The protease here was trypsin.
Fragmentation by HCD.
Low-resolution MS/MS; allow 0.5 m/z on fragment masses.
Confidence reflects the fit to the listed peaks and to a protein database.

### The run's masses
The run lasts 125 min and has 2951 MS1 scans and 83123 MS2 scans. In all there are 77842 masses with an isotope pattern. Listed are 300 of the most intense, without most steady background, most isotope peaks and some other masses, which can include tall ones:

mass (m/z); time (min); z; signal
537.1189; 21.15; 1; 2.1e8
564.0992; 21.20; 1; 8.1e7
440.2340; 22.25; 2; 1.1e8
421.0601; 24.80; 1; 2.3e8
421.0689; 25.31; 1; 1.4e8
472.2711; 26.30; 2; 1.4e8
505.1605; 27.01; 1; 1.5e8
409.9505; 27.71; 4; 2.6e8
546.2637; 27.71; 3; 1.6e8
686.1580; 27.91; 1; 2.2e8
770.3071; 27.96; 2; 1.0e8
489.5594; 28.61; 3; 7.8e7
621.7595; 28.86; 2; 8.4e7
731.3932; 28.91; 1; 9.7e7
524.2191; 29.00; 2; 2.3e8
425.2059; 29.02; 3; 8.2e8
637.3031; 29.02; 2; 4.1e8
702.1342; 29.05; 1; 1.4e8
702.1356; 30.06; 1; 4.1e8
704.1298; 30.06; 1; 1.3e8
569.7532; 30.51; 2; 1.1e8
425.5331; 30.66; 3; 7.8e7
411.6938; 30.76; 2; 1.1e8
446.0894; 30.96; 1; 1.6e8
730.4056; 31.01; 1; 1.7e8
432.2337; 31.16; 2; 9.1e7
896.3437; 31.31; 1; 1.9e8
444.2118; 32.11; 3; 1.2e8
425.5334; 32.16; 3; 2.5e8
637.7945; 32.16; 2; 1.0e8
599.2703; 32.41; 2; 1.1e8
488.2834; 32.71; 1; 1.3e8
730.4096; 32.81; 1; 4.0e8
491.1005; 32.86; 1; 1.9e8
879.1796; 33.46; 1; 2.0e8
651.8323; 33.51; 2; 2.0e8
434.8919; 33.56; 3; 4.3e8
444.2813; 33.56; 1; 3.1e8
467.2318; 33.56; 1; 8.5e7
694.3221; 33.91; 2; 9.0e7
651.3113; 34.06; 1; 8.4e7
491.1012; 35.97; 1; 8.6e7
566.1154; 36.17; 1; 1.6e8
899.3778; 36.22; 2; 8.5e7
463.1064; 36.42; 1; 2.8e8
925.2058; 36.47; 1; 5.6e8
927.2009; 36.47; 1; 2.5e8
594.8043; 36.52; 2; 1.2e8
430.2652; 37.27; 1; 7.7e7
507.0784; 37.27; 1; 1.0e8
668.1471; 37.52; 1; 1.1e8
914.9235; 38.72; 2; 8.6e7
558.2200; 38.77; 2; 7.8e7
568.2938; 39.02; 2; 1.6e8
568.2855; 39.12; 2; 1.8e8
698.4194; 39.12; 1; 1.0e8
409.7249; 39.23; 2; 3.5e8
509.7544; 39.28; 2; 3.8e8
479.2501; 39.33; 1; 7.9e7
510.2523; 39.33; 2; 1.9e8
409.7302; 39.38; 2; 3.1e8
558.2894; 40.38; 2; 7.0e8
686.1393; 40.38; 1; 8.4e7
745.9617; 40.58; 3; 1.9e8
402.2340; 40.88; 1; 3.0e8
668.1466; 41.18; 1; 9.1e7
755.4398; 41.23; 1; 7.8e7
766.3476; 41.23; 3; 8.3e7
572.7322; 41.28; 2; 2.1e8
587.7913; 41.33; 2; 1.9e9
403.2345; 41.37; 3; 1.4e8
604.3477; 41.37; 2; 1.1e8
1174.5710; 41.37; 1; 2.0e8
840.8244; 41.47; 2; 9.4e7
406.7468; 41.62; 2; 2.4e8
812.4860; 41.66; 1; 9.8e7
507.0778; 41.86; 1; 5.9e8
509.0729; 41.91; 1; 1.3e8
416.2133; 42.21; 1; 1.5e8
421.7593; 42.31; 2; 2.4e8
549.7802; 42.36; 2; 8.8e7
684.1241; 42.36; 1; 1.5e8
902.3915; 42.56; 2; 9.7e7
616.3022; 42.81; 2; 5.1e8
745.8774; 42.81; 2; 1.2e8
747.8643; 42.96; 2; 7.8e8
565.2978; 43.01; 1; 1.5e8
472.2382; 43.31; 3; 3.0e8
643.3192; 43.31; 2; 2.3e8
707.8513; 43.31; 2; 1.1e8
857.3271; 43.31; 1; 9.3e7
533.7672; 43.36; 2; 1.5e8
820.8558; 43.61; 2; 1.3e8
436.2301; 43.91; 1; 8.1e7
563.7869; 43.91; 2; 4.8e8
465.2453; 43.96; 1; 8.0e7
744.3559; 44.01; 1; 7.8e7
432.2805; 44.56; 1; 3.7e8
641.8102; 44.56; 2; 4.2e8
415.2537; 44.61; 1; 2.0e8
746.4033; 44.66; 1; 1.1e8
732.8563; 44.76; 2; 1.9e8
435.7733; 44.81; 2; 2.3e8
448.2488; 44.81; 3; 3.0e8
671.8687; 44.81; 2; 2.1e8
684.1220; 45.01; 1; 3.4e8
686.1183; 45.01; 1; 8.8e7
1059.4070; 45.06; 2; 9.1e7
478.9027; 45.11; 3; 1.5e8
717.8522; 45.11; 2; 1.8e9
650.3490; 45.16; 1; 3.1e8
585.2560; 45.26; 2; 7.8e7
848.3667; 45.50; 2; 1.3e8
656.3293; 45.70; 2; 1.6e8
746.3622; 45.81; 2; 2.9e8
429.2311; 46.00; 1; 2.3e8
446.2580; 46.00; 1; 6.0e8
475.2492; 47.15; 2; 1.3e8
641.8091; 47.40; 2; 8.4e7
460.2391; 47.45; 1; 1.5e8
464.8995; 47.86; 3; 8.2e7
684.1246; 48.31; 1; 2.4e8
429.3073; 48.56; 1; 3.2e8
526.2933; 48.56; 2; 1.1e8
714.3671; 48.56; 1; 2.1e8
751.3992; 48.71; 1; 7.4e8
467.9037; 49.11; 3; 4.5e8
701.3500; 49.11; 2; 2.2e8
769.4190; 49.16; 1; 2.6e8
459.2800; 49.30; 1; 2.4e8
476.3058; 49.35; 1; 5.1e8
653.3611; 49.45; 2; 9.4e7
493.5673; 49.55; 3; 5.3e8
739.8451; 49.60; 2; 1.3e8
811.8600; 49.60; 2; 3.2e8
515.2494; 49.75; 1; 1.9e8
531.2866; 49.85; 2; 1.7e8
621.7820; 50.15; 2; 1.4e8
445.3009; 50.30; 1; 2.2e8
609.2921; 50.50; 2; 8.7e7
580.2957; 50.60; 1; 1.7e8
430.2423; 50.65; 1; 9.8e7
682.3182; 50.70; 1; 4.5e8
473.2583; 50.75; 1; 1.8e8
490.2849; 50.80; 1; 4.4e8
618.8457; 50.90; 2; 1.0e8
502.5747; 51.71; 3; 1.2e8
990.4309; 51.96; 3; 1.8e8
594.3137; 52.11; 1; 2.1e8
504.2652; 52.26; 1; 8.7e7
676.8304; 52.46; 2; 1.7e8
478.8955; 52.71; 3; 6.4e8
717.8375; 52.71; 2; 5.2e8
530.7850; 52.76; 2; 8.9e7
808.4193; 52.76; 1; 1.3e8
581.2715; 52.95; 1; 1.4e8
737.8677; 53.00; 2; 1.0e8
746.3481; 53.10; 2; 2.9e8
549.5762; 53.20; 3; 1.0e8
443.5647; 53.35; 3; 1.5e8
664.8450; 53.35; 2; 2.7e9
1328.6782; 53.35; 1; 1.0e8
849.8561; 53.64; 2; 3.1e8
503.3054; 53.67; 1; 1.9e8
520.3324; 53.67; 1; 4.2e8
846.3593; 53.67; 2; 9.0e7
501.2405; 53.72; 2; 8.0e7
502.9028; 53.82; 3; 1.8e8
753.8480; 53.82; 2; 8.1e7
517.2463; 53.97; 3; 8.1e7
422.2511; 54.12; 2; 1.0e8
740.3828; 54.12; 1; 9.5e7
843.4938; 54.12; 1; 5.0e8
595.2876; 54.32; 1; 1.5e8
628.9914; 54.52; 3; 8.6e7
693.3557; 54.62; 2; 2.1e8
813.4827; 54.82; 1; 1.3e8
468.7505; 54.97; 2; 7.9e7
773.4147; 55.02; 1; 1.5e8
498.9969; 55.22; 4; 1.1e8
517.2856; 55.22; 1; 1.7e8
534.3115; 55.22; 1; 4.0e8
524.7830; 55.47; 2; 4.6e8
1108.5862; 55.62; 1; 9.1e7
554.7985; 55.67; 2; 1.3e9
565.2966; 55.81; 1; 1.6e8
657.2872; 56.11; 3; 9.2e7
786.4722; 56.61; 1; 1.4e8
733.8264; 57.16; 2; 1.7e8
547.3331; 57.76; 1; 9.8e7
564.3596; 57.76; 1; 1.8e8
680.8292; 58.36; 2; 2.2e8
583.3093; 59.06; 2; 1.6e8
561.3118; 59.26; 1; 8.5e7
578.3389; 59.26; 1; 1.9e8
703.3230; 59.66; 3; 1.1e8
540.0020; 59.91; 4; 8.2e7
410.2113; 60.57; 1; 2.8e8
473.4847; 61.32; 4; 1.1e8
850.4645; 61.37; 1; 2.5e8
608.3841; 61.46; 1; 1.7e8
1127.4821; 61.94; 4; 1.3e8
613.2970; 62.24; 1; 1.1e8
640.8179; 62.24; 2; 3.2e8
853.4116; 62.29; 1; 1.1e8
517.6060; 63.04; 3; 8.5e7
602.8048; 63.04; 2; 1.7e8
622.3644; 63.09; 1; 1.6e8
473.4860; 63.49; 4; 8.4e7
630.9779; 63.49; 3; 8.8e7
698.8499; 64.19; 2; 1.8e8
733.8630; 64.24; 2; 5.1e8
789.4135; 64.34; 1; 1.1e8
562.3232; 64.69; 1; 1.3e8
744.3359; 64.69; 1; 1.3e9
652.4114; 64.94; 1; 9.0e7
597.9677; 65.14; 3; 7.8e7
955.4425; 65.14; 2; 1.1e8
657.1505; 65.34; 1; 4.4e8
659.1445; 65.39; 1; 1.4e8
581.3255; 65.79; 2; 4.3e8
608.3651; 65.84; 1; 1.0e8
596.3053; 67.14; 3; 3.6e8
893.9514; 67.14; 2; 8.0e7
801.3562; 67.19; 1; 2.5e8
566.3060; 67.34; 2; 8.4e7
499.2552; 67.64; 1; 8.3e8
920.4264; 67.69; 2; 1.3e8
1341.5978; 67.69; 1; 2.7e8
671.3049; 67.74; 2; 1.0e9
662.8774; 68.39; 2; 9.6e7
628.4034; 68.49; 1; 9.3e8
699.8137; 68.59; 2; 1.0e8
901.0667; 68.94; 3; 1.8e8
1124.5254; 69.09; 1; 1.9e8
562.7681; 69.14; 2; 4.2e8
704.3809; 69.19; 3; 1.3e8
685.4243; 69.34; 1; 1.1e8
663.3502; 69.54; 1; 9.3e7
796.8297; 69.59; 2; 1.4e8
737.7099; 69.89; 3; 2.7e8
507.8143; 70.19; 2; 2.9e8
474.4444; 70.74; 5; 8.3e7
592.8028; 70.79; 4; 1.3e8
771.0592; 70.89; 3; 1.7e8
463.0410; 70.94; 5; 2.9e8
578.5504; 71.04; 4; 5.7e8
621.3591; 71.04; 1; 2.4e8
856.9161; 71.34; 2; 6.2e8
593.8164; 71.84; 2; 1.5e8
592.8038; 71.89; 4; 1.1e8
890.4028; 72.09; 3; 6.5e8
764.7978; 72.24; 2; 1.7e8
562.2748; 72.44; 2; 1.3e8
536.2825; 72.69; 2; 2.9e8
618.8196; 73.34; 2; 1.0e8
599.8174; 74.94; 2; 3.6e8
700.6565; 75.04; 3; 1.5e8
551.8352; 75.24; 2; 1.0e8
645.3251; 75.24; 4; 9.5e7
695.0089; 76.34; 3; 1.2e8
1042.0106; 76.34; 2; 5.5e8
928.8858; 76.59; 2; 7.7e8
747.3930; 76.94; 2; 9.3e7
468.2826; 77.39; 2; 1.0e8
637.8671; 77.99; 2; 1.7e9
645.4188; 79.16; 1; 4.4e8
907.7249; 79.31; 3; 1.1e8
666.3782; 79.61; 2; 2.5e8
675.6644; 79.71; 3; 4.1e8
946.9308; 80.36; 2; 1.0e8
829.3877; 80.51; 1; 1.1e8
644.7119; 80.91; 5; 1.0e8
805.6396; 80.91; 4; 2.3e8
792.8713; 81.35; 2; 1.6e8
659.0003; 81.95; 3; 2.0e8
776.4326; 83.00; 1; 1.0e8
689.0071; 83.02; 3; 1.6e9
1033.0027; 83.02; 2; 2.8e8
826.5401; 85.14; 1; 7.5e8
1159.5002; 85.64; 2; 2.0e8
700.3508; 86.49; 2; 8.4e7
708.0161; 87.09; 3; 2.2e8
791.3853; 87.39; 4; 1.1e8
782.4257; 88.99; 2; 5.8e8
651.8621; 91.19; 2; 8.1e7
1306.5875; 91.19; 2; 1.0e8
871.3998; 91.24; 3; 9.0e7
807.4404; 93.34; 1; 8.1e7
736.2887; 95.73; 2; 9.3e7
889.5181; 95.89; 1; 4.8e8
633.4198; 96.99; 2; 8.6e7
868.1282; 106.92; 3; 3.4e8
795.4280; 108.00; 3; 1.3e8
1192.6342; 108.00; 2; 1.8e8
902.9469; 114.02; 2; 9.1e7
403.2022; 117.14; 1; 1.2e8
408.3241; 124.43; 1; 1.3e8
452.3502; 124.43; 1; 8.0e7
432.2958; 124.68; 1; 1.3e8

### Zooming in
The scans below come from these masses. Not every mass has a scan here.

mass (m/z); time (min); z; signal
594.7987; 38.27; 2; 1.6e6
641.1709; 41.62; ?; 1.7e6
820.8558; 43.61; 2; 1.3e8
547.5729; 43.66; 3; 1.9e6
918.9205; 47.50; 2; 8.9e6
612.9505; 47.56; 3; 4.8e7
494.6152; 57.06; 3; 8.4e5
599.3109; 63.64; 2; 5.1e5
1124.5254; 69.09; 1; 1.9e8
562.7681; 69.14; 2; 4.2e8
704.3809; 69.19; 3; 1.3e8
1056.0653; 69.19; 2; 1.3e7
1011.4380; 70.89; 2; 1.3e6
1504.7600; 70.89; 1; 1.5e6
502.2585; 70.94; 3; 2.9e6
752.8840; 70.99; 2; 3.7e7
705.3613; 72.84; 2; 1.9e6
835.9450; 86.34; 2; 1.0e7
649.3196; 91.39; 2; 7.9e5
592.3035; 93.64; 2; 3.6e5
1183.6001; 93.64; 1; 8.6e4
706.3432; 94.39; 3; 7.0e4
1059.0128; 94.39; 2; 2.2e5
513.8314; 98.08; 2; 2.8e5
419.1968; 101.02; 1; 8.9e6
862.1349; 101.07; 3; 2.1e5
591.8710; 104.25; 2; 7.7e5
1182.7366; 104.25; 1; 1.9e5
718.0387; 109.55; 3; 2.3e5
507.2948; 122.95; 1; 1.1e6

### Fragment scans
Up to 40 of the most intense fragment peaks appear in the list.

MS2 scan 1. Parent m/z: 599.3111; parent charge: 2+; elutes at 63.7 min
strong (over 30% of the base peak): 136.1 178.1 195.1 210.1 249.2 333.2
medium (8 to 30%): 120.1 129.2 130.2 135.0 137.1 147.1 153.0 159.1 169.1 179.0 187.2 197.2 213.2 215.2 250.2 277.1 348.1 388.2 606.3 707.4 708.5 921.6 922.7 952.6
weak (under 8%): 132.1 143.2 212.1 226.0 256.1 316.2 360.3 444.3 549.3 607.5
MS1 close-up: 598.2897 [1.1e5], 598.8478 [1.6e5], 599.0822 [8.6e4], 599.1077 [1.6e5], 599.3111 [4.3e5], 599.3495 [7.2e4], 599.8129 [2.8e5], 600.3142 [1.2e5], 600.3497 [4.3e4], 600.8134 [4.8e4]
Assignments: [(147.1, "y1"), (333.2, "y2"), (549.3, "y4"), (606.3, "y5"), (707.4, "y6"), (921.6, "y8"), (277.1, "b2"), (129.2, "y1-H2O"), (316.2, "y2-NH3"), (444.3, "y3-H2O"), (360.3, "b3-H2O"), (249.2, "a2"), (159.1, "imm. W"), (922.7, "y8 M+1")]
Possible identities:
- YLTLTGSEWK, confident

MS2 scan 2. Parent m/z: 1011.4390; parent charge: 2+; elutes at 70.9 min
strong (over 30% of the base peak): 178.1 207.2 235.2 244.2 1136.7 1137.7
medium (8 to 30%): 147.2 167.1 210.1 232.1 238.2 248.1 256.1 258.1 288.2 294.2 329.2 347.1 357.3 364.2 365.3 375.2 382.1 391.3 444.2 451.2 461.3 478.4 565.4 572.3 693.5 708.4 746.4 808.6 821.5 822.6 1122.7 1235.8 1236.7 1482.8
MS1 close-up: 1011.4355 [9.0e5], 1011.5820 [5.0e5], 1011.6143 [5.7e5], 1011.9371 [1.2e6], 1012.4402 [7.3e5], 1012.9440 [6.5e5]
Assignments: [(147.2, "y1"), (244.2, "y2"), (391.3, "y3"), (478.4, "y4"), (565.4, "y5"), (693.5, "y6"), (808.6, "y7"), (1136.7, "y10"), (1235.8, "y11"), (1482.8, "y13"), (235.2, "b2"), (382.1, "b3"), (461.3, "y4-NH3"), (364.2, "b3-H2O"), (451.2, "b4-H2O"), (207.2, "a2"), (1137.7, "y10 M+1"), (1236.7, "y11 M+1")]
Possible identities:
- SFFSASC[+57.0215]VPC[+57.0215]ADQSSFPK, confident

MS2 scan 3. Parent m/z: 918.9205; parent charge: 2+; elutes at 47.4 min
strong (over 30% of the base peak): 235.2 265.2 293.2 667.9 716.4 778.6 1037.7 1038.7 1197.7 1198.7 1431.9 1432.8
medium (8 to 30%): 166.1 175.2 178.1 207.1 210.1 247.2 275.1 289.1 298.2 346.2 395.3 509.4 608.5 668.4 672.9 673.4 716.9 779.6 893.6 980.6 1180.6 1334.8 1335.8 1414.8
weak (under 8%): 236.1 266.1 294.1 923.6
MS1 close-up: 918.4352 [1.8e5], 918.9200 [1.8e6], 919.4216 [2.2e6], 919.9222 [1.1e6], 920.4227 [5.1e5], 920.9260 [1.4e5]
Assignments: [(175.2, "y1"), (289.1, "y2"), (346.2, "y3"), (509.4, "y4"), (608.5, "y5"), (778.6, "y7"), (893.6, "y8"), (980.6, "y9"), (1037.7, "y10"), (1197.7, "y11"), (1334.8, "y12"), (667.9, "y12++"), (1431.9, "y13"), (716.4, "y13++"), (293.2, "b2"), (1180.6, "y11-NH3"), (1414.8, "y13-NH3"), (275.1, "b2-H2O"), (265.2, "a2"), (779.6, "y7 M+1"), (1038.7, "y10 M+1"), (1198.7, "y11 M+1"), (1335.8, "y12 M+1"), (1432.8, "y13 M+1")]
Possible identities:
- EYLPHC[+57.0215]GSDGIVYGNR, possible
- EYIPHC[+57.0215]GSDGIVYGNR, possible

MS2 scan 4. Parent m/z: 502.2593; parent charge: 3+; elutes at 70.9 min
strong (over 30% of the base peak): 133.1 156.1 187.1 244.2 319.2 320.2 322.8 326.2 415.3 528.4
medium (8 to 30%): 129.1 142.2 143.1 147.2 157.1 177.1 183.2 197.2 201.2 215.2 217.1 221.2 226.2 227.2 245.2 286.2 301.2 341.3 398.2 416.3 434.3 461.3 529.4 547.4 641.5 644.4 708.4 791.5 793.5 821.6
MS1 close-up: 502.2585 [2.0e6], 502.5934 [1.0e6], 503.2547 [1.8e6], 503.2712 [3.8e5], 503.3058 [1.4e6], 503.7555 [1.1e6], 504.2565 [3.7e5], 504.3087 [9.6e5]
Assignments: [(147.2, "y1"), (244.2, "y2"), (415.3, "y4"), (528.4, "y5"), (641.5, "y6"), (320.2, "b3"), (793.5, "b8"), (129.1, "y1-H2O"), (226.2, "y2-H2O"), (341.3, "y3-NH3"), (398.2, "y4-NH3"), (187.1, "b2-H2O"), (177.1, "a2"), (416.3, "y4 M+1"), (529.4, "y5 M+1")]
Possible identities:
- FGDLSSADAILGNPK, confident

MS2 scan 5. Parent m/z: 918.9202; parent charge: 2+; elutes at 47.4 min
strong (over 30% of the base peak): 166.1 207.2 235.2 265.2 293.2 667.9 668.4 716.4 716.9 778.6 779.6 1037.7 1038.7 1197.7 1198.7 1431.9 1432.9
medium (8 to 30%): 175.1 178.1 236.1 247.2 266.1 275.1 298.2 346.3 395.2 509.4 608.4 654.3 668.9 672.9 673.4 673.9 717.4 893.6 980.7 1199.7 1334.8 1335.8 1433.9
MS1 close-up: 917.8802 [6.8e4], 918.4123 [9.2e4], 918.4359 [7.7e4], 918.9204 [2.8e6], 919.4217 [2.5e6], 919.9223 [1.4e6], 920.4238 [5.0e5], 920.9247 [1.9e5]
Assignments: [(175.1, "y1"), (346.3, "y3"), (509.4, "y4"), (608.4, "y5"), (778.6, "y7"), (893.6, "y8"), (980.7, "y9"), (1037.7, "y10"), (1197.7, "y11"), (1334.8, "y12"), (667.9, "y12++"), (1431.9, "y13"), (716.4, "y13++"), (293.2, "b2"), (275.1, "b2-H2O"), (265.2, "a2"), (779.6, "y7 M+1"), (1038.7, "y10 M+1"), (1198.7, "y11 M+1"), (1335.8, "y12 M+1"), (1432.9, "y13 M+1")]
Possible identities:
- EYLPHC[+57.0215]GSDGIVYGNR, possible
- EYIPHC[+57.0215]GSDGIVYGNR, possible

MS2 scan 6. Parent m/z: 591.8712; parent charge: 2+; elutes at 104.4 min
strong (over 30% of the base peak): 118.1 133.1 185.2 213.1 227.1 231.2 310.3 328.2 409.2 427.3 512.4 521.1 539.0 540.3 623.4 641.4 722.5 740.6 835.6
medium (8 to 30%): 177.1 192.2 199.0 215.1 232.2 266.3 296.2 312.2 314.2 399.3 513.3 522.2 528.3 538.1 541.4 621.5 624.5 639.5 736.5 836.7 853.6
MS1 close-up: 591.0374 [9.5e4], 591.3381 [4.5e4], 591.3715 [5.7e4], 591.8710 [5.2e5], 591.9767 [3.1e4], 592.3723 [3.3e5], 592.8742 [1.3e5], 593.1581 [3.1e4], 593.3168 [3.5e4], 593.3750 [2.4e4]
Assignments: [(118.1, "y1"), (231.2, "y2"), (213.1, "b2"), (314.2, "b3"), (540.3, "b5"), (641.4, "b6"), (740.6, "b7"), (853.6, "b8"), (312.2, "y3-H2O"), (296.2, "b3-H2O"), (623.4, "b6-H2O"), (185.2, "a2"), (541.4, "b5 M+1"), (624.5, "b6-H2O M+1")]
Possible identities:
- VLTPETVLVLV, confident

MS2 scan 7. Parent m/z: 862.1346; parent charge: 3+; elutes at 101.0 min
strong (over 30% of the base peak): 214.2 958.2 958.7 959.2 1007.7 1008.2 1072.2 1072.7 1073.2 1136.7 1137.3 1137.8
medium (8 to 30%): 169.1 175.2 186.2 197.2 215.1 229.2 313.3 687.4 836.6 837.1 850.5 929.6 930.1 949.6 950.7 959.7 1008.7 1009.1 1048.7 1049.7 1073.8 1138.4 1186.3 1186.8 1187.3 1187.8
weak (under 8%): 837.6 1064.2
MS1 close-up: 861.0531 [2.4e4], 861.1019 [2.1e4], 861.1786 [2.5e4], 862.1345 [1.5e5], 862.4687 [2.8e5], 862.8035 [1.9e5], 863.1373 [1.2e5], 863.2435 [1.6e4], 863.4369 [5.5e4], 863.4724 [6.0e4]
Assignments: [(175.2, "y1"), (687.4, "y5"), (850.5, "y6"), (1048.7, "y8"), (836.6, "y14++"), (929.6, "y16++"), (958.2, "y17++"), (1007.7, "y18++"), (1072.2, "y19++"), (1136.7, "y20++"), (1186.3, "y21++"), (214.2, "b2"), (313.3, "b3"), (197.2, "b2-NH3"), (186.2, "a2"), (949.6, "y7 or b18++")]
Possible identities:
- VNVEEVGGEALGRLLVVYPWTQR, confident

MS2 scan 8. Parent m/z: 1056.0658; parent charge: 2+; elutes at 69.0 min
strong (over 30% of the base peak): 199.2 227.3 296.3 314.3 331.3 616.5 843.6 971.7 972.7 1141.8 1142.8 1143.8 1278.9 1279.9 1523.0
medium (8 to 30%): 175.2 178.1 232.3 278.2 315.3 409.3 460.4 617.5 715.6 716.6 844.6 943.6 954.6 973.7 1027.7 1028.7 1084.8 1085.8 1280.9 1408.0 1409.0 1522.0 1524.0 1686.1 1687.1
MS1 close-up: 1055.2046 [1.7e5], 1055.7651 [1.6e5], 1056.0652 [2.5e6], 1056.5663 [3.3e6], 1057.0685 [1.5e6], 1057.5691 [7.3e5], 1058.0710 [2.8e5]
Assignments: [(175.2, "y1"), (232.3, "y2"), (331.3, "y3"), (460.4, "y4"), (616.5, "y6"), (715.6, "y7"), (843.6, "y8"), (971.7, "y9"), (1084.8, "y10"), (1141.8, "y11"), (1278.9, "y12"), (1408.0, "y13"), (1522.0, "y14"), (227.3, "b2"), (314.3, "b3"), (1027.7, "b9"), (954.6, "y9-NH3"), (296.3, "b3-H2O"), (409.3, "b4-H2O"), (199.2, "a2"), (617.5, "y6 M+1"), (716.6, "y7 M+1"), (844.6, "y8 M+1")]
Possible identities:
- LLSIYNEHGIQQVGVEVGR, confident

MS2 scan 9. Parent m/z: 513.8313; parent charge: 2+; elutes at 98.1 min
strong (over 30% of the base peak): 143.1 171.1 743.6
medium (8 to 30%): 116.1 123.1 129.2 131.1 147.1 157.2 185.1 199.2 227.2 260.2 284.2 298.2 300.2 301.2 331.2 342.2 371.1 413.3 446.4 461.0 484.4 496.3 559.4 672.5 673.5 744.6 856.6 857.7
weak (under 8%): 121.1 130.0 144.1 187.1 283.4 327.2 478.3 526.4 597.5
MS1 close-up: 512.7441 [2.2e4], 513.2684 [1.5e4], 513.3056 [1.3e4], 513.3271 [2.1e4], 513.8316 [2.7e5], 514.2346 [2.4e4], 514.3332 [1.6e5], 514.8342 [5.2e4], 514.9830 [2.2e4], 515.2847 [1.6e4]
Assignments: [(147.1, "y1"), (260.2, "y2"), (331.2, "y3"), (446.4, "y4"), (559.4, "y5"), (672.5, "y6"), (743.6, "y7"), (856.6, "y8"), (171.1, "b2"), (284.2, "b3"), (129.2, "y1-H2O"), (143.1, "a2"), (327.2, "a4"), (673.5, "y6 M+1"), (744.6, "y7 M+1")]
Possible identities:
- GILALIDALK, confident

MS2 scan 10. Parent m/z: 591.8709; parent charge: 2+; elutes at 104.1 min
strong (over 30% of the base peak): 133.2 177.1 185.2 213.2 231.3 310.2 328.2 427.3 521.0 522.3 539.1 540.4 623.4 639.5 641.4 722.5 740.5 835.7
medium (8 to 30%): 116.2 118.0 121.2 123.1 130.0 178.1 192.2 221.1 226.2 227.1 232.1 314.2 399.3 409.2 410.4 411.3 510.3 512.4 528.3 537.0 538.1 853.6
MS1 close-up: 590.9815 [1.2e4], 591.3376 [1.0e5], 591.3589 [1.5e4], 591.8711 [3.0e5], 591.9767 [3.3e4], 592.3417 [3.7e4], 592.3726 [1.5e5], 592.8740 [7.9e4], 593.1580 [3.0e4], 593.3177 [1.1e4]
Same precursor as scan 6 and at about the same time. The peaks in common include scan 6's b2, b3, b5, b6, b7, b8, y1 and y2.
Assignments: [(118.0, "y1"), (231.3, "y2"), (213.2, "b2"), (314.2, "b3"), (540.4, "b5"), (641.4, "b6"), (740.5, "b7"), (853.6, "b8"), (623.4, "b6-H2O"), (722.5, "b7-H2O"), (185.2, "a2"), (512.4, "a5")]
Possible identities:
- VLTPETVLVLV, confident

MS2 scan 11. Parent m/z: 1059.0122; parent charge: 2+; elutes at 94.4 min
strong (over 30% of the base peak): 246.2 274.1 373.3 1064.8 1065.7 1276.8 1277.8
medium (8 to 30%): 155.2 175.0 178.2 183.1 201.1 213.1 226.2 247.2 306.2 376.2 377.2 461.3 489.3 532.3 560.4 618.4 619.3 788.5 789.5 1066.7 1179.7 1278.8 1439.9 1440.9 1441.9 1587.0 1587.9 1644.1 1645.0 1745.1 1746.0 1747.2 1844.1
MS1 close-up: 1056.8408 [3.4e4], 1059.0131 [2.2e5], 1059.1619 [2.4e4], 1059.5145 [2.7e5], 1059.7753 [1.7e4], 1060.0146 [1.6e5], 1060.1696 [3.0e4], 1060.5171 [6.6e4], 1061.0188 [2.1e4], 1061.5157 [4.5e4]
Assignments: [(175.0, "y1"), (489.3, "y3"), (618.4, "y4"), (788.5, "y6"), (1064.8, "y8"), (1179.7, "y9"), (1276.8, "y10"), (1439.9, "y11"), (1587.0, "y12"), (1644.1, "y13"), (1745.1, "y14"), (1844.1, "y15"), (274.1, "b2"), (373.3, "b3"), (246.2, "a2"), (619.3, "y4 M+1"), (789.5, "y6 M+1"), (1065.7, "y8 M+1"), (1277.8, "y10 M+1"), (1440.9, "y11 M+1"), (1587.9, "y12 M+1"), (1746.0, "y14 M+1")]
Possible identities:
- C[+57.0215]LVTGFYPDYIAVEWQR, confident

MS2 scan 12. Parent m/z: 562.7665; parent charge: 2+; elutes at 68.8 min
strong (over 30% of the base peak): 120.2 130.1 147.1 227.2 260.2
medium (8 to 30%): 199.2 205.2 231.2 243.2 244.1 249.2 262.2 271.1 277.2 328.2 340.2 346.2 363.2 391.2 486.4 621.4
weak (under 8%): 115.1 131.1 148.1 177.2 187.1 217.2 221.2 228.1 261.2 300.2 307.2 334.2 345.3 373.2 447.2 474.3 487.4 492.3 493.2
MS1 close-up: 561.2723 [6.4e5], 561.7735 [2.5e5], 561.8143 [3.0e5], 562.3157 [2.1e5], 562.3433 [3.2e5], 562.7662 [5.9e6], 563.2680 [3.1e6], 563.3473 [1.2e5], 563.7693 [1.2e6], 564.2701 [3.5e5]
Assignments: [(147.1, "y1"), (260.2, "y2"), (486.4, "y4"), (205.2, "b2"), (262.2, "b3"), (391.2, "b4"), (130.1, "y1-NH3"), (243.2, "y2-NH3"), (187.1, "b2-H2O"), (244.1, "b3-H2O"), (373.2, "b4-H2O"), (621.4, "b6-H2O"), (177.2, "a2"), (363.2, "a4"), (487.4, "y4 M+1")]
Possible identities:
- FGGEFTPELQ, confident

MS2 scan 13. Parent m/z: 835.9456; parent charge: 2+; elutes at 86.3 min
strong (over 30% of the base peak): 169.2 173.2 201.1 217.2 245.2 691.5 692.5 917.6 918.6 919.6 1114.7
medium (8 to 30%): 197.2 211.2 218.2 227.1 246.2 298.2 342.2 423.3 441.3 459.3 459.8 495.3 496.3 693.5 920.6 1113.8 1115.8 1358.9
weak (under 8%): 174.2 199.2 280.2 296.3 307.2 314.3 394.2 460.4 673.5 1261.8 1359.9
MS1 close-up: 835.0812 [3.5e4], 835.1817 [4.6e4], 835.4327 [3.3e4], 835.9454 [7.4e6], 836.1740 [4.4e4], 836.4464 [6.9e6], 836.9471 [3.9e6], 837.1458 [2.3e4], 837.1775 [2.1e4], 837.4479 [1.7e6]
Assignments: [(307.2, "y2"), (394.2, "y3"), (495.3, "y4"), (691.5, "y6"), (917.6, "y8"), (459.3, "y8++"), (1113.8, "y10"), (201.1, "b2"), (314.3, "b3"), (673.5, "y6-H2O"), (296.3, "b3-H2O"), (173.2, "a2"), (496.3, "y4 M+1")]
Possible identities:
- SILPFPVPEPVTSC[+57.0215]K, confident

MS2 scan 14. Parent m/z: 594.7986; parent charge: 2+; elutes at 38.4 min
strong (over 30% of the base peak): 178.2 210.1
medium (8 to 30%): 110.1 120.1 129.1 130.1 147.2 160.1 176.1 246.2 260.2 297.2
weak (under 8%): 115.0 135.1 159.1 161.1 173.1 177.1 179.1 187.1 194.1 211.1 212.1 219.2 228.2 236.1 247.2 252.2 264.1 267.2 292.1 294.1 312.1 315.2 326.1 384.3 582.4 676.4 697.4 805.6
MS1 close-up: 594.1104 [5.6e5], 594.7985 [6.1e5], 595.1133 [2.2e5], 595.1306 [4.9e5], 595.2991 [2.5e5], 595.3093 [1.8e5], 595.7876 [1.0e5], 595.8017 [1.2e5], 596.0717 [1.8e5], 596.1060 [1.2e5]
Assignments: [(147.2, "y1"), (246.2, "y2"), (676.4, "y6"), (805.6, "y7"), (384.3, "b3"), (129.1, "y1-H2O"), (130.1, "y1-NH3"), (228.2, "y2-H2O"), (582.4, "b5-H2O"), (219.2, "a2"), (110.1, "imm. H")]
Possible identities:
- FVHESLDDVK, confident

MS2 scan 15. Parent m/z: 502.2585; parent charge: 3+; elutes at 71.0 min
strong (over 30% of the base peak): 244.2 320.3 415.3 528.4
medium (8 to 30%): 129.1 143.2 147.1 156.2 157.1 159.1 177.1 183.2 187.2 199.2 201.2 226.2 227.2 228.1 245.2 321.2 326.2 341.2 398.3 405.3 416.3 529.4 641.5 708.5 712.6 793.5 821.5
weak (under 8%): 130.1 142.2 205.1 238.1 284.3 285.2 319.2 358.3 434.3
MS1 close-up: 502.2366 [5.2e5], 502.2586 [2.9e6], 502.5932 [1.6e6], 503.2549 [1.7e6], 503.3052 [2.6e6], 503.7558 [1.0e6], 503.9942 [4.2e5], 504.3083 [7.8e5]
The same precursor as scan 4 and at about the same time. Shared peaks include scan 4's b3, b8, y1, y2, y4, y5 and y6.
Assignments: [(147.1, "y1"), (244.2, "y2"), (358.3, "y3"), (415.3, "y4"), (528.4, "y5"), (641.5, "y6"), (712.6, "y7"), (205.1, "b2"), (320.3, "b3"), (793.5, "b8"), (129.1, "y1-H2O"), (226.2, "y2-H2O"), (341.2, "y3-NH3"), (398.3, "y4-NH3"), (187.2, "b2-H2O"), (177.1, "a2"), (405.3, "y8-H2O++ or a4"), (416.3, "y4 M+1"), (529.4, "y5 M+1")]
Possible identities:
- FGDLSSADAILGNPK, confident

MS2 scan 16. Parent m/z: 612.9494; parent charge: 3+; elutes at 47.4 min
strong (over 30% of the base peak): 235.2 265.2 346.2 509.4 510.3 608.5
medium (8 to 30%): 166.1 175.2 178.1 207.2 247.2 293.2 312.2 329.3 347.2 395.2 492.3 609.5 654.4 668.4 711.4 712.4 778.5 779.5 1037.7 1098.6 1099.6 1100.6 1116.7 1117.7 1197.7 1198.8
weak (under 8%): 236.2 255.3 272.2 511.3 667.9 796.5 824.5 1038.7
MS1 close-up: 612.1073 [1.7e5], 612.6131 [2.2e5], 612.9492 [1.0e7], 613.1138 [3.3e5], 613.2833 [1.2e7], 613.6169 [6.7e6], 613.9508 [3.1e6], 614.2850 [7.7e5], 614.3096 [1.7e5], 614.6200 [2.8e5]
Assignments: [(175.2, "y1"), (346.2, "y3"), (509.4, "y4"), (255.3, "y4++"), (608.5, "y5"), (778.5, "y7"), (1037.7, "y10"), (1197.7, "y11"), (667.9, "y12++"), (293.2, "b2"), (1116.7, "b10"), (272.2, "y2-NH3"), (329.3, "y3-NH3"), (492.3, "y4-NH3"), (1098.6, "b10-H2O"), (265.2, "a2"), (510.3, "y4 M+1"), (609.5, "y5 M+1"), (779.5, "y7 M+1"), (1038.7, "y10 M+1"), (1099.6, "b10-H2O M+1"), (1117.7, "b10 M+1"), (1198.8, "y11 M+1")]
Possible identities:
- EYLPHC[+57.0215]GSDGIVYGNR, possible
- EYIPHC[+57.0215]GSDGIVYGNR, possible

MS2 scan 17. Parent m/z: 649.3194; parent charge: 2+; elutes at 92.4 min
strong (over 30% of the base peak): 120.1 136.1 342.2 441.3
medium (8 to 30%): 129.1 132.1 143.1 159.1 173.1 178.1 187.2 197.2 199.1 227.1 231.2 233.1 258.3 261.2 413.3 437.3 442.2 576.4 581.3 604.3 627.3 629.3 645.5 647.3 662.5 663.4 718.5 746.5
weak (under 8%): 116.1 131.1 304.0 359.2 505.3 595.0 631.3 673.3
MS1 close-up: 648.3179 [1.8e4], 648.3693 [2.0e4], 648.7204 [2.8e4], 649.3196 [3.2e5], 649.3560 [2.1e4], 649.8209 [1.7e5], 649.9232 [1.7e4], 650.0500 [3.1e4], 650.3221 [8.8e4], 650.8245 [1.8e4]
Assignments: [(132.1, "y1"), (231.2, "y2"), (159.1, "b2"), (647.3, "b6"), (746.5, "b7"), (629.3, "b6-H2O"), (131.1, "a2"), (120.1, "imm. F"), (136.1, "imm. Y")]
Possible identities:
- TGFPEDVYSAVL, probable

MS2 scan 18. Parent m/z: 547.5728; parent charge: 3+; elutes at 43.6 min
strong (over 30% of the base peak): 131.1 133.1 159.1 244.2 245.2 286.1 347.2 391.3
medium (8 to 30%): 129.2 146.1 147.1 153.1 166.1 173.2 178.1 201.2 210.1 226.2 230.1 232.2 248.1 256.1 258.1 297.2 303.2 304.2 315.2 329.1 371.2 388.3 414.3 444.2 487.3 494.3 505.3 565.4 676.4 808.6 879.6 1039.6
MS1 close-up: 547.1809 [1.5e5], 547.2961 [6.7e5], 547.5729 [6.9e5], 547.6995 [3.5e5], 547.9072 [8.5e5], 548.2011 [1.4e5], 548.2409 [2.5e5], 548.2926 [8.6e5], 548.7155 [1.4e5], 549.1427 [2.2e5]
Compared with scan 2, the neutral mass is about 381.17 Da lighter. Shared peaks include scan 2's y1, y2, y3, y5 and y7.
Assignments: [(147.1, "y1"), (244.2, "y2"), (391.3, "y3"), (565.4, "y5"), (347.2, "y6++"), (808.6, "y7"), (879.6, "y8"), (1039.6, "y9"), (159.1, "b2"), (505.3, "b5"), (129.2, "y1-H2O"), (226.2, "y2-H2O"), (676.4, "y6-NH3"), (388.3, "b4-H2O"), (487.3, "b5-H2O"), (131.1, "a2")]
Possible identities:
- SASC[+57.0215]VPC[+57.0215]ADQSSFPK, confident

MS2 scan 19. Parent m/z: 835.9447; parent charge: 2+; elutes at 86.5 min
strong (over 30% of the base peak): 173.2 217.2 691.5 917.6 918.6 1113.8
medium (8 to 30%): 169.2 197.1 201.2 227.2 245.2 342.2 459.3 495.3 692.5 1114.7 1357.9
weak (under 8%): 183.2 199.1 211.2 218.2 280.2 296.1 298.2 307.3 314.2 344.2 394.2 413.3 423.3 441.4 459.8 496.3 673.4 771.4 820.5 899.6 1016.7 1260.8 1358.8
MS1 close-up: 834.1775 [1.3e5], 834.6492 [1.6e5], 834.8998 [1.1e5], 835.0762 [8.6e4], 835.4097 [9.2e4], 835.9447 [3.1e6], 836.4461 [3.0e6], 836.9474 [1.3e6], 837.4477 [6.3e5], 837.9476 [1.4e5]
The same precursor as scan 13 and at about the same time. The peaks in common include that scan's b3, y2, y3, y4, y6, y8, y8++ and y10.
Assignments: [(307.3, "y2"), (394.2, "y3"), (495.3, "y4"), (691.5, "y6"), (820.5, "y7"), (917.6, "y8"), (459.3, "y8++"), (1016.7, "y9"), (1113.8, "y10"), (1260.8, "y11"), (1357.9, "y12"), (201.2, "b2"), (314.2, "b3"), (673.4, "y6-H2O"), (899.6, "y8-H2O"), (183.2, "b2-H2O"), (173.2, "a2"), (496.3, "y4 M+1"), (692.5, "y6 M+1"), (918.6, "y8 M+1"), (1114.7, "y10 M+1"), (1358.8, "y12 M+1")]
Possible identities:
- SILPFPVPEPVTSC[+57.0215]K, confident

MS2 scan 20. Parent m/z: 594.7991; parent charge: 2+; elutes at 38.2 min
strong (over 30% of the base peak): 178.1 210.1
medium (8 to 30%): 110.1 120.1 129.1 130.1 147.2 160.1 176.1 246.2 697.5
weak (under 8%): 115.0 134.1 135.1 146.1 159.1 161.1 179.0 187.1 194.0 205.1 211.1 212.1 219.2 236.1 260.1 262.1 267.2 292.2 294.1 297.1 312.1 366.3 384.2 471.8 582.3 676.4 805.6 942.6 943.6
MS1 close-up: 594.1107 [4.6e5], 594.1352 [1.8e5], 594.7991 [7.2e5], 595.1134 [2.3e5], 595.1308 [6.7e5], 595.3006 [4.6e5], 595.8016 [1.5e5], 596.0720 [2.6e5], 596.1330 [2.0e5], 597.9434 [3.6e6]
Same precursor as scan 14 and at about the same time. Shared peaks include that scan's b3, y1, y2, y6 and y7.
Assignments: [(147.2, "y1"), (246.2, "y2"), (676.4, "y6"), (805.6, "y7"), (942.6, "y8"), (471.8, "y8++"), (384.2, "b3"), (129.1, "y1-H2O"), (366.3, "b3-H2O"), (582.3, "b5-H2O"), (219.2, "a2"), (110.1, "imm. H")]
Possible identities:
- FVHESLDDVK, confident

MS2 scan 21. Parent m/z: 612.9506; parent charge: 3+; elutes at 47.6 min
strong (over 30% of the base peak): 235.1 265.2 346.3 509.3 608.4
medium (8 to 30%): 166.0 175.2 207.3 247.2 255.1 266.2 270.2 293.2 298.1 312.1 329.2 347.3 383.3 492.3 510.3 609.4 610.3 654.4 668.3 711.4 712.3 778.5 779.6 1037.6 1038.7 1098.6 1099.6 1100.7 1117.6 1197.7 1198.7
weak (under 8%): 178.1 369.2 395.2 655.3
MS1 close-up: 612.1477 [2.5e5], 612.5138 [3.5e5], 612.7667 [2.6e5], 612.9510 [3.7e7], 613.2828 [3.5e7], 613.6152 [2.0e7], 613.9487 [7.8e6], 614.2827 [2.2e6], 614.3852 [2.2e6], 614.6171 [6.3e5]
Assignments: [(175.2, "y1"), (346.3, "y3"), (509.3, "y4"), (255.1, "y4++"), (608.4, "y5"), (778.5, "y7"), (1037.6, "y10"), (1197.7, "y11"), (668.3, "y12++"), (293.2, "b2"), (329.2, "y3-NH3"), (492.3, "y4-NH3"), (265.2, "a2"), (510.3, "y4 M+1"), (609.4, "y5 M+1"), (779.6, "y7 M+1"), (1038.7, "y10 M+1")]
Possible identities:
- EYLPHC[+57.0215]GSDGIVYGNR, possible
- EYIPHC[+57.0215]GSDGIVYGNR, possible

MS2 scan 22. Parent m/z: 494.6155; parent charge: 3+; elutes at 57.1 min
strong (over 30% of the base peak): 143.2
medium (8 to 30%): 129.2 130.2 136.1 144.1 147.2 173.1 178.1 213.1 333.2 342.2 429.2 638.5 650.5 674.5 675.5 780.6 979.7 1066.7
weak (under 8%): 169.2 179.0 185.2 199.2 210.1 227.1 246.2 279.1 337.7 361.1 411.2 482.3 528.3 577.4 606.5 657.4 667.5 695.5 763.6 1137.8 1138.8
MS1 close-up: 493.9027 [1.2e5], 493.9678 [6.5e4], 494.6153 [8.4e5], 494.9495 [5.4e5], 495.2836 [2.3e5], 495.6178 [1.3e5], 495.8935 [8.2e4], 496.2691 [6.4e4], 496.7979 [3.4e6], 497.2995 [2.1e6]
Assignments: [(147.2, "y1"), (246.2, "y2"), (333.2, "y3"), (577.4, "y5"), (674.5, "y6"), (337.7, "y6++"), (695.5, "b6"), (129.2, "y1-H2O"), (657.4, "y6-NH3"), (606.5, "b5-H2O"), (143.2, "a1"), (675.5, "y6 M+1")]
Possible identities:
- [+57.0215]-LSLRPALPEDSVK, unlikely

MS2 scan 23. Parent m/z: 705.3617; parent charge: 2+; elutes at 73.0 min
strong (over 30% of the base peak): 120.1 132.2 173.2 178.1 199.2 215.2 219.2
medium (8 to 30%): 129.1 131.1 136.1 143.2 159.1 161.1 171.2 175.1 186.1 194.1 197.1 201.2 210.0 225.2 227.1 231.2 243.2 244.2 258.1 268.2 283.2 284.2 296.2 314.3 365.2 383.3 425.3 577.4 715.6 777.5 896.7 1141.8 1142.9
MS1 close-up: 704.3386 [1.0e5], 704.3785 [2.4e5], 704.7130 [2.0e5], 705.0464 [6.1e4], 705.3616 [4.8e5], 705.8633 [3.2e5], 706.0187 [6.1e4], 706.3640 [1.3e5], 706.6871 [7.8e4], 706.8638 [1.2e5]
Assignments: [(132.2, "y1"), (219.2, "y2"), (896.7, "y8"), (243.2, "b2"), (314.3, "b3"), (201.2, "y2-H2O"), (225.2, "b2-H2O"), (296.2, "b3-H2O"), (383.3, "b4-H2O"), (215.2, "a2"), (120.1, "imm. F")]
Possible identities:
- ELASLGKEDFTSL, probable

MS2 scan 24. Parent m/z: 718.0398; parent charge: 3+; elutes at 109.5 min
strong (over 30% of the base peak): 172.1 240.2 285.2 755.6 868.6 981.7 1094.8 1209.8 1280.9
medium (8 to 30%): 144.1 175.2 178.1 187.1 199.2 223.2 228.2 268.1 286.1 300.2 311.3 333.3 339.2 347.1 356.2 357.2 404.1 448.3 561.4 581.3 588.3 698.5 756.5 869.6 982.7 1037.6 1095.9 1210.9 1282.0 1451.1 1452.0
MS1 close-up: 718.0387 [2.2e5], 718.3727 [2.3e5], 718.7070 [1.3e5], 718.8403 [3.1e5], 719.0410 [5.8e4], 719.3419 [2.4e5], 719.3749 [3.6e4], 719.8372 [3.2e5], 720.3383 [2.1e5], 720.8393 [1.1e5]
Assignments: no assignments
Possible identities: unidentified

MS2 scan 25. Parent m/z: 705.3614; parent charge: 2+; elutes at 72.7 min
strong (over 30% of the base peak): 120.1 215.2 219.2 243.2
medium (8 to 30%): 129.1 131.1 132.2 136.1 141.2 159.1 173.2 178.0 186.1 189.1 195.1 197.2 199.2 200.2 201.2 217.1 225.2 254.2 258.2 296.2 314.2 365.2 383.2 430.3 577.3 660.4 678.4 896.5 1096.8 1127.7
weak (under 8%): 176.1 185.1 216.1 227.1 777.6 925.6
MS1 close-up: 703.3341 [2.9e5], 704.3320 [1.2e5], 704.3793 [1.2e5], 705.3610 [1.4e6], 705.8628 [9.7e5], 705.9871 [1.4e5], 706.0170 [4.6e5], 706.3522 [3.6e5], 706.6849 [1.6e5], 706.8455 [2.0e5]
The same precursor as scan 23 and at about the same time. The peaks in common include that scan's b2, b3, y1, y2 and y8.
Assignments: [(132.2, "y1"), (219.2, "y2"), (896.5, "y8"), (1096.8, "y10"), (243.2, "b2"), (314.2, "b3"), (201.2, "y2-H2O"), (225.2, "b2-H2O"), (296.2, "b3-H2O"), (383.2, "b4-H2O"), (925.6, "b9-H2O"), (215.2, "a2"), (120.1, "imm. F")]
Possible identities:
- ELASLGKEDFTSL, probable

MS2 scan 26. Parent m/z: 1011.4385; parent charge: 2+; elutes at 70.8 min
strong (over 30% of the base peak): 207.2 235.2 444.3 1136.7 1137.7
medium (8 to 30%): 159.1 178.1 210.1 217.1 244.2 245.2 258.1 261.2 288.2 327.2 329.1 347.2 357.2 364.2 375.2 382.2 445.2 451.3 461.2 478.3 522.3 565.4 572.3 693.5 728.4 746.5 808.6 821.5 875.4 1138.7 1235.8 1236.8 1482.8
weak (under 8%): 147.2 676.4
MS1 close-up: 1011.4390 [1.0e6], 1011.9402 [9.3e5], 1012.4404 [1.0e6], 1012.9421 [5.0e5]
The same precursor as scan 2 and at about the same time. Shared peaks include scan 2's y2, y4, y5, y6, y7, y10, y11 and y13.
Assignments: [(147.2, "y1"), (244.2, "y2"), (478.3, "y4"), (565.4, "y5"), (693.5, "y6"), (808.6, "y7"), (1136.7, "y10"), (1235.8, "y11"), (1482.8, "y13"), (235.2, "b2"), (382.2, "b3"), (461.2, "y4-NH3"), (676.4, "y6-NH3"), (217.1, "b2-H2O"), (364.2, "b3-H2O"), (451.3, "b4-H2O"), (522.3, "b5-H2O"), (207.2, "a2"), (1137.7, "y10 M+1"), (1236.8, "y11 M+1")]
Possible identities:
- SFFSASC[+57.0215]VPC[+57.0215]ADQSSFPK, confident

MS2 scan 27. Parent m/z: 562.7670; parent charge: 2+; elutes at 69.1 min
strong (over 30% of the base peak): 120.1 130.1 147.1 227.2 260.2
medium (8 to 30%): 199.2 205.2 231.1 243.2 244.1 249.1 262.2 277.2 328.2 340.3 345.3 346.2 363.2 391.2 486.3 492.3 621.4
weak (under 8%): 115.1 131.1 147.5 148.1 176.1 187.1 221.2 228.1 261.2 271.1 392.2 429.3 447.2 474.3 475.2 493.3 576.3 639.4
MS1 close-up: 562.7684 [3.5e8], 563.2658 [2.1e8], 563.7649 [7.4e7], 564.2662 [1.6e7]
Same precursor as scan 12 and at about the same time. The peaks in common include scan 12's b2, b3, b4, y1, y2 and y4.
Assignments: [(147.1, "y1"), (260.2, "y2"), (486.3, "y4"), (205.2, "b2"), (262.2, "b3"), (391.2, "b4"), (639.4, "b6"), (130.1, "y1-NH3"), (243.2, "y2-NH3"), (187.1, "b2-H2O"), (244.1, "b3-H2O"), (621.4, "b6-H2O"), (363.2, "a4")]
Possible identities:
- FGGEFTPELQ, confident

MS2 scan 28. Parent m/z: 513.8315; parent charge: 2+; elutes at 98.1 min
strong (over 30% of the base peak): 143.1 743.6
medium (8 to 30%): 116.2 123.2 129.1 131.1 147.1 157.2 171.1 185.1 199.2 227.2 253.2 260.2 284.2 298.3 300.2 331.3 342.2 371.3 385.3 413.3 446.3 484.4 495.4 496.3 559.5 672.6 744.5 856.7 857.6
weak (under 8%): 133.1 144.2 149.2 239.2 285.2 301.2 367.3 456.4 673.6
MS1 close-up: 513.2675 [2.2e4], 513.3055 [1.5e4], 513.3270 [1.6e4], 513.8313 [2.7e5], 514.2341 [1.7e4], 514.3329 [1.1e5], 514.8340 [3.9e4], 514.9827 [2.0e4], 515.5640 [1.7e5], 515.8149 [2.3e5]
The same precursor as scan 9 and at about the same time. Recurring here: that scan's y1, y2, y3, y4, y5, y6, y7 and y8.
Assignments: [(147.1, "y1"), (260.2, "y2"), (331.3, "y3"), (446.3, "y4"), (559.5, "y5"), (672.6, "y6"), (743.6, "y7"), (856.7, "y8"), (171.1, "b2"), (284.2, "b3"), (129.1, "y1-H2O"), (143.1, "a2"), (673.6, "y6 M+1"), (744.5, "y7 M+1"), (857.6, "y8 M+1")]
Possible identities:
- GILALIDALK, confident

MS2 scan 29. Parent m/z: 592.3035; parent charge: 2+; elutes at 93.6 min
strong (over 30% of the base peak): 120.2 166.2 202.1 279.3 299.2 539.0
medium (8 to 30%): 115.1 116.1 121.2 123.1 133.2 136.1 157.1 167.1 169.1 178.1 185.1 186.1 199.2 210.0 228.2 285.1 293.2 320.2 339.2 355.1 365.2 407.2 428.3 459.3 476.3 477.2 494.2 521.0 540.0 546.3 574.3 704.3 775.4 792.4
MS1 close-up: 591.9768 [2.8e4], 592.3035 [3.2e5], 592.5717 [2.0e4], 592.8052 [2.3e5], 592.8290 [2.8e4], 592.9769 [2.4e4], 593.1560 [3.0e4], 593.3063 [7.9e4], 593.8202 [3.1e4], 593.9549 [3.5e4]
Assignments: [(166.2, "y1"), (279.3, "y2"), (202.1, "b2"), (365.2, "b3"), (494.2, "b4"), (792.4, "b7"), (185.1, "b2-NH3"), (476.3, "b4-H2O"), (704.3, "b6-NH3"), (775.4, "b7-NH3"), (120.2, "imm. F"), (136.1, "imm. Y")]
Possible identities:
- SNYELNAILF, confident

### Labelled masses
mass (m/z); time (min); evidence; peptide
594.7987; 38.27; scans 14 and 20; FVHESLDDVK
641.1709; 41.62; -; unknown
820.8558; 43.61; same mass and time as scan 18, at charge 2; SASC[+57.0215]VPC[+57.0215]ADQSSFPK
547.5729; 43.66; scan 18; SASC[+57.0215]VPC[+57.0215]ADQSSFPK
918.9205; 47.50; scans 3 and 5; EYLPHC[+57.0215]GSDGIVYGNR (I or L uncertain)
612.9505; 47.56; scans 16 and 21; EYLPHC[+57.0215]GSDGIVYGNR (I or L uncertain)
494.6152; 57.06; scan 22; [+57.0215]-LSLRPALPEDSVK (only a guess)
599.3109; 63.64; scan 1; YLTLTGSEWK
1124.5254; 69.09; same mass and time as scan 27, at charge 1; FGGEFTPELQ
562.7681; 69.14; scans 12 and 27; FGGEFTPELQ
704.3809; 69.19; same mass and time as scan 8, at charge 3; LLSIYNEHGIQQVGVEVGR
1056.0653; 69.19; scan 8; LLSIYNEHGIQQVGVEVGR
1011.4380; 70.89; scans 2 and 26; SFFSASC[+57.0215]VPC[+57.0215]ADQSSFPK
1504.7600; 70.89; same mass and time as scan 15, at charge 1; FGDLSSADAILGNPK
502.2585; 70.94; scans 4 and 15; FGDLSSADAILGNPK
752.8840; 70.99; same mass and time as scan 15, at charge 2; FGDLSSADAILGNPK
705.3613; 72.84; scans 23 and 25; ELASLGKEDFTSL
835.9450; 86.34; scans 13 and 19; SILPFPVPEPVTSC[+57.0215]K
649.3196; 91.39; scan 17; TGFPEDVYSAVL
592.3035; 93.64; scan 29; SNYELNAILF
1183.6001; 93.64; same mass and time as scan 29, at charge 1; SNYELNAILF
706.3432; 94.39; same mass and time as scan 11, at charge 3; C[+57.0215]LVTGFYPDYIAVEWQR
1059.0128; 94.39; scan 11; C[+57.0215]LVTGFYPDYIAVEWQR
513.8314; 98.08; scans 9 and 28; GILALIDALK
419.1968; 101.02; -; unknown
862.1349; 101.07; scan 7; VNVEEVGGEALGRLLVVYPWTQR
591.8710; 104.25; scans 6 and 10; VLTPETVLVLV
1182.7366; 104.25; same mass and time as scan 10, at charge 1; VLTPETVLVLV
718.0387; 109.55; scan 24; unknown
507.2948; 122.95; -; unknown